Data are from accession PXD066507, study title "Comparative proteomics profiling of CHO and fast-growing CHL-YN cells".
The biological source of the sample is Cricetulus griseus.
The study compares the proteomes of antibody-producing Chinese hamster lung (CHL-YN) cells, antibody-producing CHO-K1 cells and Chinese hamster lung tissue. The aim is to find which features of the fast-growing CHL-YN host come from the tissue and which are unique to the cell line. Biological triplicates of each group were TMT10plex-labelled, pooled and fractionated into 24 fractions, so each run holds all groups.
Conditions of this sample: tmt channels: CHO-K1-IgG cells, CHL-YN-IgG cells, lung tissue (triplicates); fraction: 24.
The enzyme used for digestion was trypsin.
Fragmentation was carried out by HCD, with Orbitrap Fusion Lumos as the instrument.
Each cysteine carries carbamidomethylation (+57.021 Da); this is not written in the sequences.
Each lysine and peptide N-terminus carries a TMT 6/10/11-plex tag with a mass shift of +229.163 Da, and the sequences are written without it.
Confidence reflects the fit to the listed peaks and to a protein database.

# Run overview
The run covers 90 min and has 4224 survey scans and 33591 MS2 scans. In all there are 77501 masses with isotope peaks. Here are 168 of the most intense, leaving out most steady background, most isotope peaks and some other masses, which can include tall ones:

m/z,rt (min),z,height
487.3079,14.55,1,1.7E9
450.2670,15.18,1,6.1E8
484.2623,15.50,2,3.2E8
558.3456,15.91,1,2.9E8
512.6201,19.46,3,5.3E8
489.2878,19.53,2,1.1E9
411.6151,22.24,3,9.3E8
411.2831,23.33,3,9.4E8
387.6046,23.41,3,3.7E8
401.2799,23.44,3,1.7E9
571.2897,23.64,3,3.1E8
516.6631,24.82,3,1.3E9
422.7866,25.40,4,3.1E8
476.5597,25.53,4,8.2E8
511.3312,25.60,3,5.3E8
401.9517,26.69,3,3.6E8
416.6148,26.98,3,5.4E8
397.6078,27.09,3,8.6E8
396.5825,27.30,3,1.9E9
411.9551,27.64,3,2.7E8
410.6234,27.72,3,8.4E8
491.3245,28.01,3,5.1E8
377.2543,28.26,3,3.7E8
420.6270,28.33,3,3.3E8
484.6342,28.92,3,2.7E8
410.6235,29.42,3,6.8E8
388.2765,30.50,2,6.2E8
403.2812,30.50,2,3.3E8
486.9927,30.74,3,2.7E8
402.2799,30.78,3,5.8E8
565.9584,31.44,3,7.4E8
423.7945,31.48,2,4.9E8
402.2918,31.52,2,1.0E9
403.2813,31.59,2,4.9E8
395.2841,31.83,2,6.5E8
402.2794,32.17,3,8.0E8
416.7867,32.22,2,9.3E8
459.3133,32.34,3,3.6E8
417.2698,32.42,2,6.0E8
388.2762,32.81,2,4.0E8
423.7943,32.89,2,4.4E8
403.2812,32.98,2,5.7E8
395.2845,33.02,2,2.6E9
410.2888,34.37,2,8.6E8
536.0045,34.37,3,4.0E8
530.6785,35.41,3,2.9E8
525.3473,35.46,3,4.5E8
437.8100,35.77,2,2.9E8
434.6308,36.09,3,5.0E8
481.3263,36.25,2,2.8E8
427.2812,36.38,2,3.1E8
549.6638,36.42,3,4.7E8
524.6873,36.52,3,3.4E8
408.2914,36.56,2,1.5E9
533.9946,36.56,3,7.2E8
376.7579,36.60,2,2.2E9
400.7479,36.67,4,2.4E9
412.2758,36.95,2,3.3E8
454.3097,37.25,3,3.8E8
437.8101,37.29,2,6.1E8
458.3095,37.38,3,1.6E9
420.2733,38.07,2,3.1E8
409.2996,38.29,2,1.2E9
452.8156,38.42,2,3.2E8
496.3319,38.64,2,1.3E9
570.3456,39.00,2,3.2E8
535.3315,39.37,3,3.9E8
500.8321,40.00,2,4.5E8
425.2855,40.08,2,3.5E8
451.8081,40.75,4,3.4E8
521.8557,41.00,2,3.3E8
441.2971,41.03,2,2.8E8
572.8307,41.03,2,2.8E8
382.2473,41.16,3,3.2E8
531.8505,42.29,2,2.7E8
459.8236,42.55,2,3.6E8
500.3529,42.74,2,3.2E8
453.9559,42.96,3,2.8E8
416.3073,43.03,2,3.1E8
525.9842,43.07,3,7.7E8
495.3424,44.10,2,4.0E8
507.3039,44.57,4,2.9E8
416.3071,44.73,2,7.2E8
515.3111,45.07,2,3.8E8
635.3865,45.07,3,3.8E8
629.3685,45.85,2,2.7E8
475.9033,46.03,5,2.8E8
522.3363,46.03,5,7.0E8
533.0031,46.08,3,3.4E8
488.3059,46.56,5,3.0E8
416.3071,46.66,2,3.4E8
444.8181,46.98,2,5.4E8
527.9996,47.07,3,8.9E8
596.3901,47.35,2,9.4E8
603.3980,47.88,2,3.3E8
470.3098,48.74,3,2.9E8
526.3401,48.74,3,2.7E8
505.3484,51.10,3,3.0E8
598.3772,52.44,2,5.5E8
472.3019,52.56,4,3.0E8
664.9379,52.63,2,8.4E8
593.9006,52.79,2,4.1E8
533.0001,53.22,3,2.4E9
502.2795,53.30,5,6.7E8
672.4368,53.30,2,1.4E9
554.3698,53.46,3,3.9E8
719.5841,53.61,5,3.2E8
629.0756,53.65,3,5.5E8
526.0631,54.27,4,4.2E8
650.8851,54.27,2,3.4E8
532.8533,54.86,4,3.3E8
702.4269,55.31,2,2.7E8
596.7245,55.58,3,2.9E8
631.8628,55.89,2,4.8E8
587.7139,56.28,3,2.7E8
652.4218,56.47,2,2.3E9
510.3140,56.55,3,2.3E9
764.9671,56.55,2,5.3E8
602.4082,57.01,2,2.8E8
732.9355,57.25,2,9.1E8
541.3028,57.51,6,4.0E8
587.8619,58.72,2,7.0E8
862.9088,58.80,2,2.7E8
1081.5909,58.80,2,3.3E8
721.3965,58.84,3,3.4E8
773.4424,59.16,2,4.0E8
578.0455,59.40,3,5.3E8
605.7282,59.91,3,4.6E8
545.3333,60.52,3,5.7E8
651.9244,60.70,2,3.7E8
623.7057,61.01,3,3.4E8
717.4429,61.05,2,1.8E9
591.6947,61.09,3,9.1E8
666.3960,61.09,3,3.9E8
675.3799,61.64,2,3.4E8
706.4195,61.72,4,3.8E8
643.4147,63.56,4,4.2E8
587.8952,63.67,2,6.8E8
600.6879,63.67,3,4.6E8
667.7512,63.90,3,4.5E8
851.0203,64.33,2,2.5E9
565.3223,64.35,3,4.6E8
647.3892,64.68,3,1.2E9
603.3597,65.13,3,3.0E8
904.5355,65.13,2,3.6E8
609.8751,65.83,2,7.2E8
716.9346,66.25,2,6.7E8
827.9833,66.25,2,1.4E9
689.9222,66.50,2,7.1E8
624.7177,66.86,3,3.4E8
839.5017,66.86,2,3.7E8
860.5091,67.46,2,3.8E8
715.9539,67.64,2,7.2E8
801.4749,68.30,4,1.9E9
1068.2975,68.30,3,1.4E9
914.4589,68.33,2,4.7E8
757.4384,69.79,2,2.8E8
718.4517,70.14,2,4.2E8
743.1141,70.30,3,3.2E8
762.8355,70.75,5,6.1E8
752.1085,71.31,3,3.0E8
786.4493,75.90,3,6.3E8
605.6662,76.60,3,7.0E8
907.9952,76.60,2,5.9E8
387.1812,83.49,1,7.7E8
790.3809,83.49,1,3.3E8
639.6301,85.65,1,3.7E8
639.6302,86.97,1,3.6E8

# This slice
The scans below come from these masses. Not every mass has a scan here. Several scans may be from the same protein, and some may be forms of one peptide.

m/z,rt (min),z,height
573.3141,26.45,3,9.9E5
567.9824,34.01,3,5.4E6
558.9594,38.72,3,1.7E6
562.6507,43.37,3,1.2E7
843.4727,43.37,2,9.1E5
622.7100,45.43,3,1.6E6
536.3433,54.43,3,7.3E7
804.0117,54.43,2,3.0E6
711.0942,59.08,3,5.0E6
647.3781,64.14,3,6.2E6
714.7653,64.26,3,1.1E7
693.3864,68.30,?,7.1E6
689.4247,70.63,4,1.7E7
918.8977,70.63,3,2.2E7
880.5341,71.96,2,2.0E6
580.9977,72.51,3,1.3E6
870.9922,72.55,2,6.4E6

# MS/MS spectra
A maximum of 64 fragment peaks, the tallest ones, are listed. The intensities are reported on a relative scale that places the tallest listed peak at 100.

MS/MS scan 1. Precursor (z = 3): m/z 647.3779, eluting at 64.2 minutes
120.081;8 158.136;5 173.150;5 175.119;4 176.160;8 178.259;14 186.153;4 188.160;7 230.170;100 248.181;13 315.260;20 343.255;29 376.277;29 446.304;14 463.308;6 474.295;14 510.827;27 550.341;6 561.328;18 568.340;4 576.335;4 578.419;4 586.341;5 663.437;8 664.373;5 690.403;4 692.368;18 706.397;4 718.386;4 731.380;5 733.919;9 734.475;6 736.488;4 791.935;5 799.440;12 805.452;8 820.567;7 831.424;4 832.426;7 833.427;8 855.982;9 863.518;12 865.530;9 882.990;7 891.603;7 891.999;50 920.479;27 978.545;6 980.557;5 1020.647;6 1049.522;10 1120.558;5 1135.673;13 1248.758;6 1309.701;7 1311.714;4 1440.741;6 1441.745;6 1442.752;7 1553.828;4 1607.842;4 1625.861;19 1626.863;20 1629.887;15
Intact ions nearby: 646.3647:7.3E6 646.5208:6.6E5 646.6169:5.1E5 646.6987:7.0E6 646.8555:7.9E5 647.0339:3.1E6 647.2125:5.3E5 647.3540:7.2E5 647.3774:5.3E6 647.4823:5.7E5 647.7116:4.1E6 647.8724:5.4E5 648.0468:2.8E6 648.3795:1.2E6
Assigned peaks: 376.28 y1 | 820.57 y3 | 891.60 y4 | 446.30 y4(2+) | 1020.65 y5 | 510.83 y5(2+) | 1135.67 y6 | 568.34 y6(2+) | 1248.76 y7 | 690.40 y8(2+) | 733.92 y9(2+) | 799.44 y10(2+) | 343.26 b1 | 474.30 b2 | 561.33 b3 | 692.37 b4 | 805.45 b5 | 920.48 b6 | 1049.52 b7 | 1120.56 b8 | 315.26 a1 | 664.37 a4 | 230.17 cleaved tag
Matches:
  LMSMIDEASKK - 0.98
Protein: Apolipoprotein A-I (Apoa1, A0A9J7GYH8)

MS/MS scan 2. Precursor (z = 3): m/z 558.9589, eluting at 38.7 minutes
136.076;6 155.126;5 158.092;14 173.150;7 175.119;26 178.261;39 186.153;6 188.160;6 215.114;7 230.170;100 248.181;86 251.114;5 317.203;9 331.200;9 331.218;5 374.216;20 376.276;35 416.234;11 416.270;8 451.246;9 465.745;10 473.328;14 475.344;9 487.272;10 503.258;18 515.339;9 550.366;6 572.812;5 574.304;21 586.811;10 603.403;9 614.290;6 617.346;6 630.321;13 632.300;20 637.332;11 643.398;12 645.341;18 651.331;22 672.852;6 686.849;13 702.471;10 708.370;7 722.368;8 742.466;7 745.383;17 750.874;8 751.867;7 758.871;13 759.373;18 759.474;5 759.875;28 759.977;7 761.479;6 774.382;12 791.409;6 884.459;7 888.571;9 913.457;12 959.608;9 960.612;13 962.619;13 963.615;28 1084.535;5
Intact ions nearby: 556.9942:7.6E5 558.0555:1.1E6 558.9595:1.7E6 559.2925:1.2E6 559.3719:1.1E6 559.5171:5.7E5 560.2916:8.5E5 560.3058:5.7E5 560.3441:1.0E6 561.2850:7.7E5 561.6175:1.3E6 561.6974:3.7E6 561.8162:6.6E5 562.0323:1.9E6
Assigned peaks: 175.12 y1 | 374.22 y4 | 503.26 y5 | 632.30 y6 | 745.38 y7 | 451.25 y8(2+) | 630.32 y12(2+) | 416.23 b2 | 487.27 b3 | 574.30 b4 | 645.34 b5 | 774.38 b6 | 465.75 b7(2+) | 586.81 b9(2+) | 651.33 b10(2+) | 686.85 b11(2+) | 722.37 b12(2+) | 750.87 b13(2+) | 158.09 y1-NH3 | 215.11 y2-NH3 | 614.29 y6-H2O | 884.46 y8-NH3 | 1084.54 y10-NH3 | 913.46 b7-NH3 | 617.35 a5 | 230.17 cleaved tag
Matches:
  GEASAERLEEAAGR - 0.99
Protein: Tubulin-specific chaperone C (Tbcc, A0A3L7IKZ1)

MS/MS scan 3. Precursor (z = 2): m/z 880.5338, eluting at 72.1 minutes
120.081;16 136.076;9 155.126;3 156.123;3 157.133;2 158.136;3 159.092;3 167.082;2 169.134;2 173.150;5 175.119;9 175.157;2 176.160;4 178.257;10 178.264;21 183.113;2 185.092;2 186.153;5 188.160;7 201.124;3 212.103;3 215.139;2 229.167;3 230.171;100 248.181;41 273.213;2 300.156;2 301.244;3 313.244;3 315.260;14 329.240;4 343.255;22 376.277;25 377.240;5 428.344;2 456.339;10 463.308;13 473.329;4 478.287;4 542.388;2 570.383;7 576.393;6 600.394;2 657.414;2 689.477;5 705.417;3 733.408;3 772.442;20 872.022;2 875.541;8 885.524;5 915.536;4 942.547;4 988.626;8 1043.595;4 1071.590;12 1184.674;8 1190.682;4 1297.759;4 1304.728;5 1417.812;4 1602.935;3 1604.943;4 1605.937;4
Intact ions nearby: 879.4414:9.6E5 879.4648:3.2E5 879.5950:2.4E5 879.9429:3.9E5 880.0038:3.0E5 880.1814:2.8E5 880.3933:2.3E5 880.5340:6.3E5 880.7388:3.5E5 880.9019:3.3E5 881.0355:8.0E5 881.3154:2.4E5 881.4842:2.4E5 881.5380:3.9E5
Assigned peaks: 376.28 y1 | 463.31 y2 | 576.39 y3 | 689.48 y4 | 875.54 y6 | 988.63 y7 | 1190.68 y9 | 1304.73 y10 | 1417.81 y11 | 343.26 b1 | 456.34 b2 | 570.38 b3 | 657.41 b4 | 772.44 b5 | 885.52 b6 | 942.55 b7 | 1071.59 b8 | 1184.67 b9 | 1297.76 b10 | 315.26 a1 | 428.34 a2 | 542.39 a3 | 1043.60 a8 | 872.02 parent-NH3(2+) | 300.16 internal LGE | 230.17 cleaved tag
Matches:
  LLNSDLGELISK - 0.99
Protein: Focal adhesion kinase 1 (Ptk2, A0A9J7K5K0)

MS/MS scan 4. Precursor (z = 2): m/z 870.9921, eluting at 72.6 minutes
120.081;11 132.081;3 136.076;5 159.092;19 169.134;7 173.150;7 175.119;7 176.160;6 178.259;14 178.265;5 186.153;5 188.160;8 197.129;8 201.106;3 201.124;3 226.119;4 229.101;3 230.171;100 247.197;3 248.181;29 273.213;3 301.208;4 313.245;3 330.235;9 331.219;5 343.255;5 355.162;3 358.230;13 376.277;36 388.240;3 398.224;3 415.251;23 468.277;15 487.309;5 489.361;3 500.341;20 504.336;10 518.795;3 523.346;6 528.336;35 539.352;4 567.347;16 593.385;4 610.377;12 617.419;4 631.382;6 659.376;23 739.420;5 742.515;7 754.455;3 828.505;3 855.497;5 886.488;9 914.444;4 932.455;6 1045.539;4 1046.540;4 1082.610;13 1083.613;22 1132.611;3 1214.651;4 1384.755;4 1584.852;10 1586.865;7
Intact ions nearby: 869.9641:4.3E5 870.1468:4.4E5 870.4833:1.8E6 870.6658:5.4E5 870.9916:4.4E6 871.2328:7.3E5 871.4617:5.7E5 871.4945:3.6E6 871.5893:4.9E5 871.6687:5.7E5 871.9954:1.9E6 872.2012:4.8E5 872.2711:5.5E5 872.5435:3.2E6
Assigned peaks: 376.28 y1 | 523.35 y2 | 610.38 y3 | 739.42 y4 | 886.49 y5 | 1082.61 y7 | 358.23 b1 | 415.25 b2 | 528.34 b3 | 659.38 b4 | 855.50 b6 | 398.22 b2-NH3 | 330.24 a1 | 500.34 a3 | 631.38 a4 | 120.08 imm F | 230.17 cleaved tag
Matches:
  QGLMPVFESFK - 0.99
Protein: Apolipoprotein A-I (Apoa1, A0A9J7GYH8)

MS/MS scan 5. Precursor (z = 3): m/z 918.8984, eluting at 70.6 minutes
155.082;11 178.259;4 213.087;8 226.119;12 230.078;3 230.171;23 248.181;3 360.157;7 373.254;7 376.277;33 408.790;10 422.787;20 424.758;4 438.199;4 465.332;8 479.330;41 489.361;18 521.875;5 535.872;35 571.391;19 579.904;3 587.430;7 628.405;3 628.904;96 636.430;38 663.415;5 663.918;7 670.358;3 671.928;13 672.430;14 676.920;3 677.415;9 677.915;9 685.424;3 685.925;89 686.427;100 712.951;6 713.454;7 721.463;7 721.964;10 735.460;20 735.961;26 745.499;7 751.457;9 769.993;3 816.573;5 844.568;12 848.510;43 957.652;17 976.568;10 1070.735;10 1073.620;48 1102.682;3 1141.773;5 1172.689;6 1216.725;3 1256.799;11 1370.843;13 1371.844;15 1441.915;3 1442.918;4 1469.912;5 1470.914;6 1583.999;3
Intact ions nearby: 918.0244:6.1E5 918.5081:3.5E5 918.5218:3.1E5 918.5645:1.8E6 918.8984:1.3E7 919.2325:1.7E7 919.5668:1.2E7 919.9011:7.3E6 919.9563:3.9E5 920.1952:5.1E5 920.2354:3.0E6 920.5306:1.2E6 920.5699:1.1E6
Assigned peaks: 376.28 y1 | 489.36 y2 | 636.43 y3 | 751.46 y4 | 848.51 y5 | 424.76 y5(2+) | 976.57 y7 | 1073.62 y8 | 1172.69 y9 | 587.43 b1 | 745.50 b3 | 373.25 b3(2+) | 844.57 b4 | 422.79 b4(2+) | 957.65 b5 | 479.33 b5(2+) | 1070.74 b6 | 535.87 b6(2+) | 1141.77 b7 | 571.39 b7(2+) | 1256.80 b8 | 628.90 b8(2+) | 1370.84 b9 | 685.93 b9(2+) | 1469.91 b10 | 735.46 b10(2+) | 676.92 b9-H2O(2+) | 677.42 b9-NH3(2+) | 816.57 a4 | 1441.92 a10 | 155.08 internal PG | 213.09 internal PD | 226.12 internal PGA | 230.08 internal DN | 360.16 internal PDF | 438.20 internal PGAPD | 230.17 cleaved tag | 677.92 b9-NH3(2+) isotope | 686.43 b9(2+) isotope | 735.96 b10(2+) isotope | 1371.84 b9 isotope | 1442.92 a10 isotope | 1470.91 b10 isotope
Matches:
  KGTVLLADNVIVPGAPDFLK - 0.99
Protein: Catechol O-methyltransferase (Comt, G3HEP7)

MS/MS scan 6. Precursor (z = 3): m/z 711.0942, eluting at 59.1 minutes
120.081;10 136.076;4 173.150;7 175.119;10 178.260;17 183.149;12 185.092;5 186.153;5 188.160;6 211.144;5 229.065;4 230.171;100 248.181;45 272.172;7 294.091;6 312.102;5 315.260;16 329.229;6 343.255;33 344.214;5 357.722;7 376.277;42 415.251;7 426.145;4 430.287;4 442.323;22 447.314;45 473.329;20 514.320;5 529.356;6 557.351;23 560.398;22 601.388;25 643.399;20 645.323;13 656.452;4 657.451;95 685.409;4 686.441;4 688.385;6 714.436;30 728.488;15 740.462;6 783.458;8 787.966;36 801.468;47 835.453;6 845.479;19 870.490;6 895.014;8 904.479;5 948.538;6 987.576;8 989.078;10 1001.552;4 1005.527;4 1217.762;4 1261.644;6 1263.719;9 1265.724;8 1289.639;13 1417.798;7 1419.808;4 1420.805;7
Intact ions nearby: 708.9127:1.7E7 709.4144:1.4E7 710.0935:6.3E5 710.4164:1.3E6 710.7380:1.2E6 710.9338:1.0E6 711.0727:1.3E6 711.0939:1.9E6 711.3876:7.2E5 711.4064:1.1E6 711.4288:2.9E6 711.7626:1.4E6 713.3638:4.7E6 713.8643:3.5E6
Assigned peaks: 376.28 y1 | 601.39 y3 | 1217.76 y8 | 787.97 y12(2+) | 845.48 y13(2+) | 895.01 y14(2+) | 343.26 b1 | 442.32 b2 | 557.35 b3 | 685.41 b5 | 1001.55 b8 | 740.46 y4-NH3 | 315.26 a1 | 529.36 a3 | 120.08 imm F | 230.17 cleaved tag
Matches:
  LVN[Deamidated]GATQSFIIRPQK - 0.99
Protein: Focal adhesion kinase 1 (Ptk2, A0A9J7K5K0)

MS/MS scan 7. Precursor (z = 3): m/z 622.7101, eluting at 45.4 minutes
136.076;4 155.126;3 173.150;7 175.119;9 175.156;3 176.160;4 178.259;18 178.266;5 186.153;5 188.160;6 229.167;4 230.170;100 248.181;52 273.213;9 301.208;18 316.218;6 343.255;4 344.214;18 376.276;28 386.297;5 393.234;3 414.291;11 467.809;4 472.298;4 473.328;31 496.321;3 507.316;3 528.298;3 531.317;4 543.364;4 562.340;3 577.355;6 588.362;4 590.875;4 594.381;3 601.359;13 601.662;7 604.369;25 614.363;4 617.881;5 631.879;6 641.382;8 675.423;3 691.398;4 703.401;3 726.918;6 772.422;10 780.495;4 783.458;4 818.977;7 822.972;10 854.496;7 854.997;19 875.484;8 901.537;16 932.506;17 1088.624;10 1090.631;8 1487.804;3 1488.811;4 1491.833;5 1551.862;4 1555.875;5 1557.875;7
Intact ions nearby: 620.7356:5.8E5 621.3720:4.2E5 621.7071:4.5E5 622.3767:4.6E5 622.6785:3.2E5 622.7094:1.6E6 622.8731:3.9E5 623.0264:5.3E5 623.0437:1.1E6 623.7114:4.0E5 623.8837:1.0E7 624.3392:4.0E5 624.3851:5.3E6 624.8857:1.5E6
Assigned peaks: 376.28 y1 | 507.32 y2 | 604.37 y3 | 691.40 y4 | 875.48 y6 | 932.51 y7 | 726.92 y9(2+) | 783.46 y10(2+) | 301.21 b1 | 414.29 b2 | 577.36 b3 | 467.81 b4(2+) | 496.32 b5(2+) | 588.36 b7(2+) | 631.88 b8(2+) | 273.21 a1 | 386.30 a2 | 136.08 imm Y | 230.17 cleaved tag
Matches:
  AIYKGPSSPMK - 0.99
Protein: Catechol O-methyltransferase (Comt, G3HEP7)

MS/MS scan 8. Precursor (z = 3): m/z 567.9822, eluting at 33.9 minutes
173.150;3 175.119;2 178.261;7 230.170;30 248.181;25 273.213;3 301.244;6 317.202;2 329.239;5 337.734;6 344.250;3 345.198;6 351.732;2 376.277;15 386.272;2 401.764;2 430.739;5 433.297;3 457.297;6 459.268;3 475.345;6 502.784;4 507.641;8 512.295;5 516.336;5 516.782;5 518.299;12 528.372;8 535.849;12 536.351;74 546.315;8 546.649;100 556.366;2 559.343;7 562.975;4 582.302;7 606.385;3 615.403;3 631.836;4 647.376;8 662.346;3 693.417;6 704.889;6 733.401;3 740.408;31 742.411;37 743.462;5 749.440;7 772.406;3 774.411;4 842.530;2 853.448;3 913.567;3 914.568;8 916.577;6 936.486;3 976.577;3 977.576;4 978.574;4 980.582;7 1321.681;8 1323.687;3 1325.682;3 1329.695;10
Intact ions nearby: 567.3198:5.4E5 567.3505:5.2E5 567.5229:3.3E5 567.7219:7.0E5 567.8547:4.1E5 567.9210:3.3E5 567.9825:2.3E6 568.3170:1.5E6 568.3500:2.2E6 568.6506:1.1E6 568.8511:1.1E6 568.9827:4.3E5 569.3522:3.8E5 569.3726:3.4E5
Assigned peaks: 376.28 y1 | 475.35 y2 | 606.39 y3 | 693.42 y4 | 853.45 y5 | 345.20 b1 | 351.73 b2(2+) | 936.49 y6-CH4SO | 317.20 a1 | 546.65 parent-CH4SO(3+) | 230.17 cleaved tag
Matches:
  DKM[Oxidation]CSMVK - 0.90
Protein: Small ribosomal subunit protein eS1 (Rps3a, G3HKG8)

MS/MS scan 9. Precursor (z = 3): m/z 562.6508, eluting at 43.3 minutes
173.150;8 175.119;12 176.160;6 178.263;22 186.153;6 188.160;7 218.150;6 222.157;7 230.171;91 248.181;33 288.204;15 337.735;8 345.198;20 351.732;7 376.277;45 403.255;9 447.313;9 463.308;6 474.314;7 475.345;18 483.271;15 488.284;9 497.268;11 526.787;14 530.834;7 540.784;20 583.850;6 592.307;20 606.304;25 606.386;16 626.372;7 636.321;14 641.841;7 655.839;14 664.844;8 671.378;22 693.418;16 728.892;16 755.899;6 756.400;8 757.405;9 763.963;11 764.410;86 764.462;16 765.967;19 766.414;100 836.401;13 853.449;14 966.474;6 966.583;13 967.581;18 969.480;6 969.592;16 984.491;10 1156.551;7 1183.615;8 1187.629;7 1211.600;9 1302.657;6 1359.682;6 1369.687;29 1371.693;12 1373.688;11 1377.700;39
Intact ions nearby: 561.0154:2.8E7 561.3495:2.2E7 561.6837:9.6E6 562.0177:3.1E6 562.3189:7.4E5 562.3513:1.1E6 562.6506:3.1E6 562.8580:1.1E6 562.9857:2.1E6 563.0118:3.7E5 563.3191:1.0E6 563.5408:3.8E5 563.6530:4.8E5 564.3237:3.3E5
Relative to scan 8, this peptide measures about 15.99 Da lighter. Recurring here: scan 8's b1, b2(2+), y1, y2, y3, y4 and y5.
Assigned peaks: 376.28 y1 | 475.35 y2 | 606.39 y3 | 693.42 y4 | 853.45 y5 | 984.49 y6 | 671.38 y7(2+) | 345.20 b1 | 351.73 b2(2+) | 497.27 b4(2+) | 540.78 b5(2+) | 1211.60 b6 | 606.30 b6(2+) | 655.84 b7(2+) | 966.47 y6-H2O | 230.17 cleaved tag
Matches:
  DKMCSMVK - 0.99
Protein: Small ribosomal subunit protein eS1 (Rps3a, G3HKG8)

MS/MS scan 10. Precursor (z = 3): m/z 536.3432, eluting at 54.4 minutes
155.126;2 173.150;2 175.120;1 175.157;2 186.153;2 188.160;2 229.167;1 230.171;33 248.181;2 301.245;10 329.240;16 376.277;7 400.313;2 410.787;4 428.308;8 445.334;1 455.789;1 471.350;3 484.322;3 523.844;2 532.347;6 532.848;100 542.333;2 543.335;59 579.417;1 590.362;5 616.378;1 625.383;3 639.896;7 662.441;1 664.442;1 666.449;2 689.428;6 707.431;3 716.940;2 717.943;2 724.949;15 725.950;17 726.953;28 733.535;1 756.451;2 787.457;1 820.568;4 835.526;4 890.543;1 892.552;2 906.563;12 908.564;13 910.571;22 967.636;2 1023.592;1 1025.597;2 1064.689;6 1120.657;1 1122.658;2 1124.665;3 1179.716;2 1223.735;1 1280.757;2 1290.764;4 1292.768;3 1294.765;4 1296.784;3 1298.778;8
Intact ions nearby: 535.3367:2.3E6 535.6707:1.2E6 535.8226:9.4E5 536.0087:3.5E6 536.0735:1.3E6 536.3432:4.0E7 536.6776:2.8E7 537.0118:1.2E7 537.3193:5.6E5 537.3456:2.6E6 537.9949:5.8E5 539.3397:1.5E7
Assigned peaks: 376.28 y1 | 733.54 y2 | 820.57 y3 | 410.79 y3(2+) | 967.64 y4 | 484.32 y4(2+) | 1064.69 y5 | 532.85 y5(2+) | 1179.72 y6 | 590.36 y6(2+) | 639.90 y7(2+) | 329.24 b1 | 428.31 b2 | 543.34 b3 | 787.46 b5 | 616.38 b7(2+) | 523.84 y5-H2O(2+) | 301.25 a1 | 400.31 a2 | 230.17 cleaved tag
Matches:
  VVDPFSKK - 0.99
Protein: Small ribosomal subunit protein eS1 (Rps3a, G3HKG8)

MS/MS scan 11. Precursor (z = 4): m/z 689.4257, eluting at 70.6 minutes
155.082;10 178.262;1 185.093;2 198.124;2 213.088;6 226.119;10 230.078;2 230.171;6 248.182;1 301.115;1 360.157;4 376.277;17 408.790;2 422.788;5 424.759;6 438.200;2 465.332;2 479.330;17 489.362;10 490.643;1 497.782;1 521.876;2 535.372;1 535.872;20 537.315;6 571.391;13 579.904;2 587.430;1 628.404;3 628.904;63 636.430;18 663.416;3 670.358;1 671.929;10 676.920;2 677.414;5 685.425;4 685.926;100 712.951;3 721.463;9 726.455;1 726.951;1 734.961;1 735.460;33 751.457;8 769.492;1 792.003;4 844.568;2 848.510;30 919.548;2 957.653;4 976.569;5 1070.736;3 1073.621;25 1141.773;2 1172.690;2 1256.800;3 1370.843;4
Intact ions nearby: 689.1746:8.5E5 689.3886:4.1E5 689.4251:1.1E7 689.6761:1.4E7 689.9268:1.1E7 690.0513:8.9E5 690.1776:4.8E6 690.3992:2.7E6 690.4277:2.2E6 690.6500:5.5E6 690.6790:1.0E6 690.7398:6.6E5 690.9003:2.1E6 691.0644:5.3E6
Same neutral mass as scan 5, at another charge and at about the same time. The peaks in common include scan 5's y2, y3, y4, y5, y5(2+), y7, y8 and y9.
Assigned peaks: 376.28 y1 | 489.36 y2 | 636.43 y3 | 751.46 y4 | 848.51 y5 | 424.76 y5(2+) | 919.55 y6 | 976.57 y7 | 1073.62 y8 | 537.32 y8(2+) | 1172.69 y9 | 587.43 b1 | 844.57 b4 | 422.79 b4(2+) | 957.65 b5 | 479.33 b5(2+) | 1070.74 b6 | 535.87 b6(2+) | 1141.77 b7 | 571.39 b7(2+) | 1256.80 b8 | 628.90 b8(2+) | 1370.84 b9 | 685.93 b9(2+) | 735.46 b10(2+) | 792.00 b11(2+) | 676.92 b9-H2O(2+) | 677.41 b9-NH3(2+) | 726.46 b10-H2O(2+) | 726.95 b10-NH3(2+) | 155.08 internal PG | 185.09 internal PD-CO | 213.09 internal PD | 226.12 internal PGA | 230.08 internal DN | 301.12 internal ADN | 360.16 internal PDF | 438.20 internal PGAPD | 230.17 cleaved tag
Matches:
  KGTVLLADNVIVPGAPDFLK - 0.99
Protein: Catechol O-methyltransferase (Comt, G3HEP7)

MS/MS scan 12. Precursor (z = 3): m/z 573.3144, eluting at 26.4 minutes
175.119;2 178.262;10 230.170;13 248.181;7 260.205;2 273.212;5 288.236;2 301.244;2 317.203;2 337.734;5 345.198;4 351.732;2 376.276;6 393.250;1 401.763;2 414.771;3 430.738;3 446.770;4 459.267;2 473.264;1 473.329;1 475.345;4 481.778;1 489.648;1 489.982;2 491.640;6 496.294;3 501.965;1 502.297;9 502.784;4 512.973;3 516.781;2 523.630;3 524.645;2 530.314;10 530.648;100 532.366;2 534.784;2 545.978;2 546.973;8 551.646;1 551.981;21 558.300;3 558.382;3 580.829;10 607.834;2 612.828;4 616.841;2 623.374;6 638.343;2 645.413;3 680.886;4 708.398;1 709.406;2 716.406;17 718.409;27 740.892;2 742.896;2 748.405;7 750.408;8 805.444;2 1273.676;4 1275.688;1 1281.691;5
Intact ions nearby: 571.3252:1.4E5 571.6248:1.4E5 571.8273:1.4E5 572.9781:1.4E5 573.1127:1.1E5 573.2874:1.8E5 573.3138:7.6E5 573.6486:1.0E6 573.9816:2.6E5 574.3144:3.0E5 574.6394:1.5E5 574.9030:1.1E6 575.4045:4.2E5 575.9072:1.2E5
Relative to scan 8, the neutral mass is about 16.00 Da heavier. Shared peaks include scan 8's b1, b2(2+), y1 and y2. Shifted by that mass: scan 8's y4 to 709.41.
Assigned peaks: 376.28 y1 | 475.35 y2 | 709.41 y4 | 345.20 b1 | 351.73 b2(2+) | 558.38 y3-CH4SO | 645.41 y4-CH4SO | 805.44 y5-CH4SO | 317.20 a1 | 551.98 parent-CH4SO(3+) | 230.17 cleaved tag
Matches:
  DKM[Oxidation]CSM[Oxidation]VK - 0.90
Protein: Small ribosomal subunit protein eS1 (Rps3a, G3HKG8)

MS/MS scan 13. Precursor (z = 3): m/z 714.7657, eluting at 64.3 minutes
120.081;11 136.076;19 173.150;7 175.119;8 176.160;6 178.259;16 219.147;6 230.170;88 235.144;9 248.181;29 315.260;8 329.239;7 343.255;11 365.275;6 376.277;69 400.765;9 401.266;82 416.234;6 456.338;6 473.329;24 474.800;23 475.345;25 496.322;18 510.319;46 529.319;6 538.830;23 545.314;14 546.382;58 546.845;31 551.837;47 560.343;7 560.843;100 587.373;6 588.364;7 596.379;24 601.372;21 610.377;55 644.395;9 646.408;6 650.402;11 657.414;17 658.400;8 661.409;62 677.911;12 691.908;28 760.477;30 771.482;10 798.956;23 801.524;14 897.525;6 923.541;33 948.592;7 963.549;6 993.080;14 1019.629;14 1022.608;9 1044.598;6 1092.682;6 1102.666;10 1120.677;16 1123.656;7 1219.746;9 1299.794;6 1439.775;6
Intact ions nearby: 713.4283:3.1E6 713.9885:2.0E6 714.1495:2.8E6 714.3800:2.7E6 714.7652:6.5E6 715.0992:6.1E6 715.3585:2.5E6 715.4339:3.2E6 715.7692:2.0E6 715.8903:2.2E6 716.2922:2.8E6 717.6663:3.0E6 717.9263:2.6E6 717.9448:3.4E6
Assigned peaks: 376.28 y1 | 475.35 y2 | 546.38 y3 | 661.41 y4 | 760.48 y5 | 923.54 y6 | 1022.61 y7 | 1123.66 y8 | 329.24 b1 | 801.52 b3 | 401.27 b3(2+) | 948.59 b4 | 474.80 b4(2+) | 1019.63 b5 | 510.32 b5(2+) | 1120.68 b6 | 560.84 b6(2+) | 1219.75 b7 | 610.38 b7(2+) | 691.91 b8(2+) | 798.96 b10(2+) | 1439.78 y11-NH3 | 1102.67 b6-H2O | 551.84 b6-H2O(2+) | 601.37 b7-H2O(2+) | 1092.68 a6 | 120.08 imm F | 136.08 imm Y | 230.17 cleaved tag
Matches:
  VKDFATVYVDAVK - 0.99
Protein: Apolipoprotein A-I (Apoa1, A0A9J7GYH8)

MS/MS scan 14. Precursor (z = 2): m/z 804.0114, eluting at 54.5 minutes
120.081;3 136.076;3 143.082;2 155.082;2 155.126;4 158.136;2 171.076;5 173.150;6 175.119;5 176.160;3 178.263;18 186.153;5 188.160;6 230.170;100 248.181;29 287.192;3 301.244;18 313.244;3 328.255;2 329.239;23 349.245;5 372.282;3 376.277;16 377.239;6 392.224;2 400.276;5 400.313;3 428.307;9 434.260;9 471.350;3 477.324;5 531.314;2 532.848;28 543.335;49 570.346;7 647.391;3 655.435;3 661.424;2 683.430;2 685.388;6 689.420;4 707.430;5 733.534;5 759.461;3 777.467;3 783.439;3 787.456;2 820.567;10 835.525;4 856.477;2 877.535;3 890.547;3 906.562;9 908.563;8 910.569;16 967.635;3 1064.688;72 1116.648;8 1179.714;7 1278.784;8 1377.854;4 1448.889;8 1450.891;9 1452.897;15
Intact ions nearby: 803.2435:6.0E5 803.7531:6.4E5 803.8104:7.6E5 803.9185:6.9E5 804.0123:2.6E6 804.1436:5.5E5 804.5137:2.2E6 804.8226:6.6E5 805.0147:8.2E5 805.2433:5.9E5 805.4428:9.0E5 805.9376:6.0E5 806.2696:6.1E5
Same neutral mass as scan 10, at another charge and at about the same time. Shared peaks include that scan's b5, y1, y2, y3, y4, y5, y5(2+) and y6.
Assigned peaks: 376.28 y1 | 733.53 y2 | 820.57 y3 | 967.64 y4 | 1064.69 y5 | 532.85 y5(2+) | 1179.71 y6 | 1278.78 y7 | 329.24 b1 | 428.31 b2 | 543.34 b3 | 787.46 b5 | 856.48 b6-H2O | 301.24 a1 | 400.31 a2 | 759.46 a5 | 689.42 internal PFSK | 120.08 imm F | 230.17 cleaved tag
Matches:
  VVDPFSKK - 0.99
Protein: Small ribosomal subunit protein eS1 (Rps3a, G3HKG8)

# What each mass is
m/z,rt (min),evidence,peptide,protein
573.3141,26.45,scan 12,DKM[Oxidation]CSM[Oxidation]VK,Rps3a
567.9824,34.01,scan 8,DKM[Oxidation]CSMVK,Rps3a
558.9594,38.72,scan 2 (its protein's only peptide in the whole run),GEASAERLEEAAGR,Tbcc (rests on one peptide)
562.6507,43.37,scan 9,DKMCSMVK,Rps3a
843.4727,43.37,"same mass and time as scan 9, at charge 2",DKMCSMVK,Rps3a
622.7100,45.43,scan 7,AIYKGPSSPMK,Comt
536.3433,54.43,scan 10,VVDPFSKK,Rps3a
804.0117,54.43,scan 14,VVDPFSKK,Rps3a
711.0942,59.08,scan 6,LVN[Deamidated]GATQSFIIRPQK,Ptk2
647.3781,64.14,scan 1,LMSMIDEASKK,Apoa1
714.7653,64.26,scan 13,VKDFATVYVDAVK,Apoa1
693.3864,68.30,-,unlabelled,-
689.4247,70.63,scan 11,KGTVLLADNVIVPGAPDFLK,Comt
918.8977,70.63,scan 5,KGTVLLADNVIVPGAPDFLK,Comt
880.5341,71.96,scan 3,LLNSDLGELISK,Ptk2
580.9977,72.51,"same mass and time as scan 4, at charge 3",QGLMPVFESFK,Apoa1
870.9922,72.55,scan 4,QGLMPVFESFK,Apoa1

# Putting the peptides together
- Scans 1, 4 and 13: 3 peptides of Apolipoprotein A-I (Apoa1, A0A9J7GYH8). These scans cover residues 38-50, 241-251 and 254-264 of its 268 residues.
- Scans 3 and 6: 2 peptides of Focal adhesion kinase 1 (Ptk2, A0A9J7K5K0). These scans cover residues 394-408 and 1036-1047 of its 1099 residues.
- Scans 5, 7 and 11: 2 peptides of Catechol O-methyltransferase (Comt, G3HEP7). These scans cover residues 206-225 and 254-264 of its 265 residues.
- Scans 8, 9, 10, 12 and 14: 2 peptides of Small ribosomal subunit protein eS1 (Rps3a, G3HKG8). These scans cover residues 21-28 and 108-115 of its 264 residues.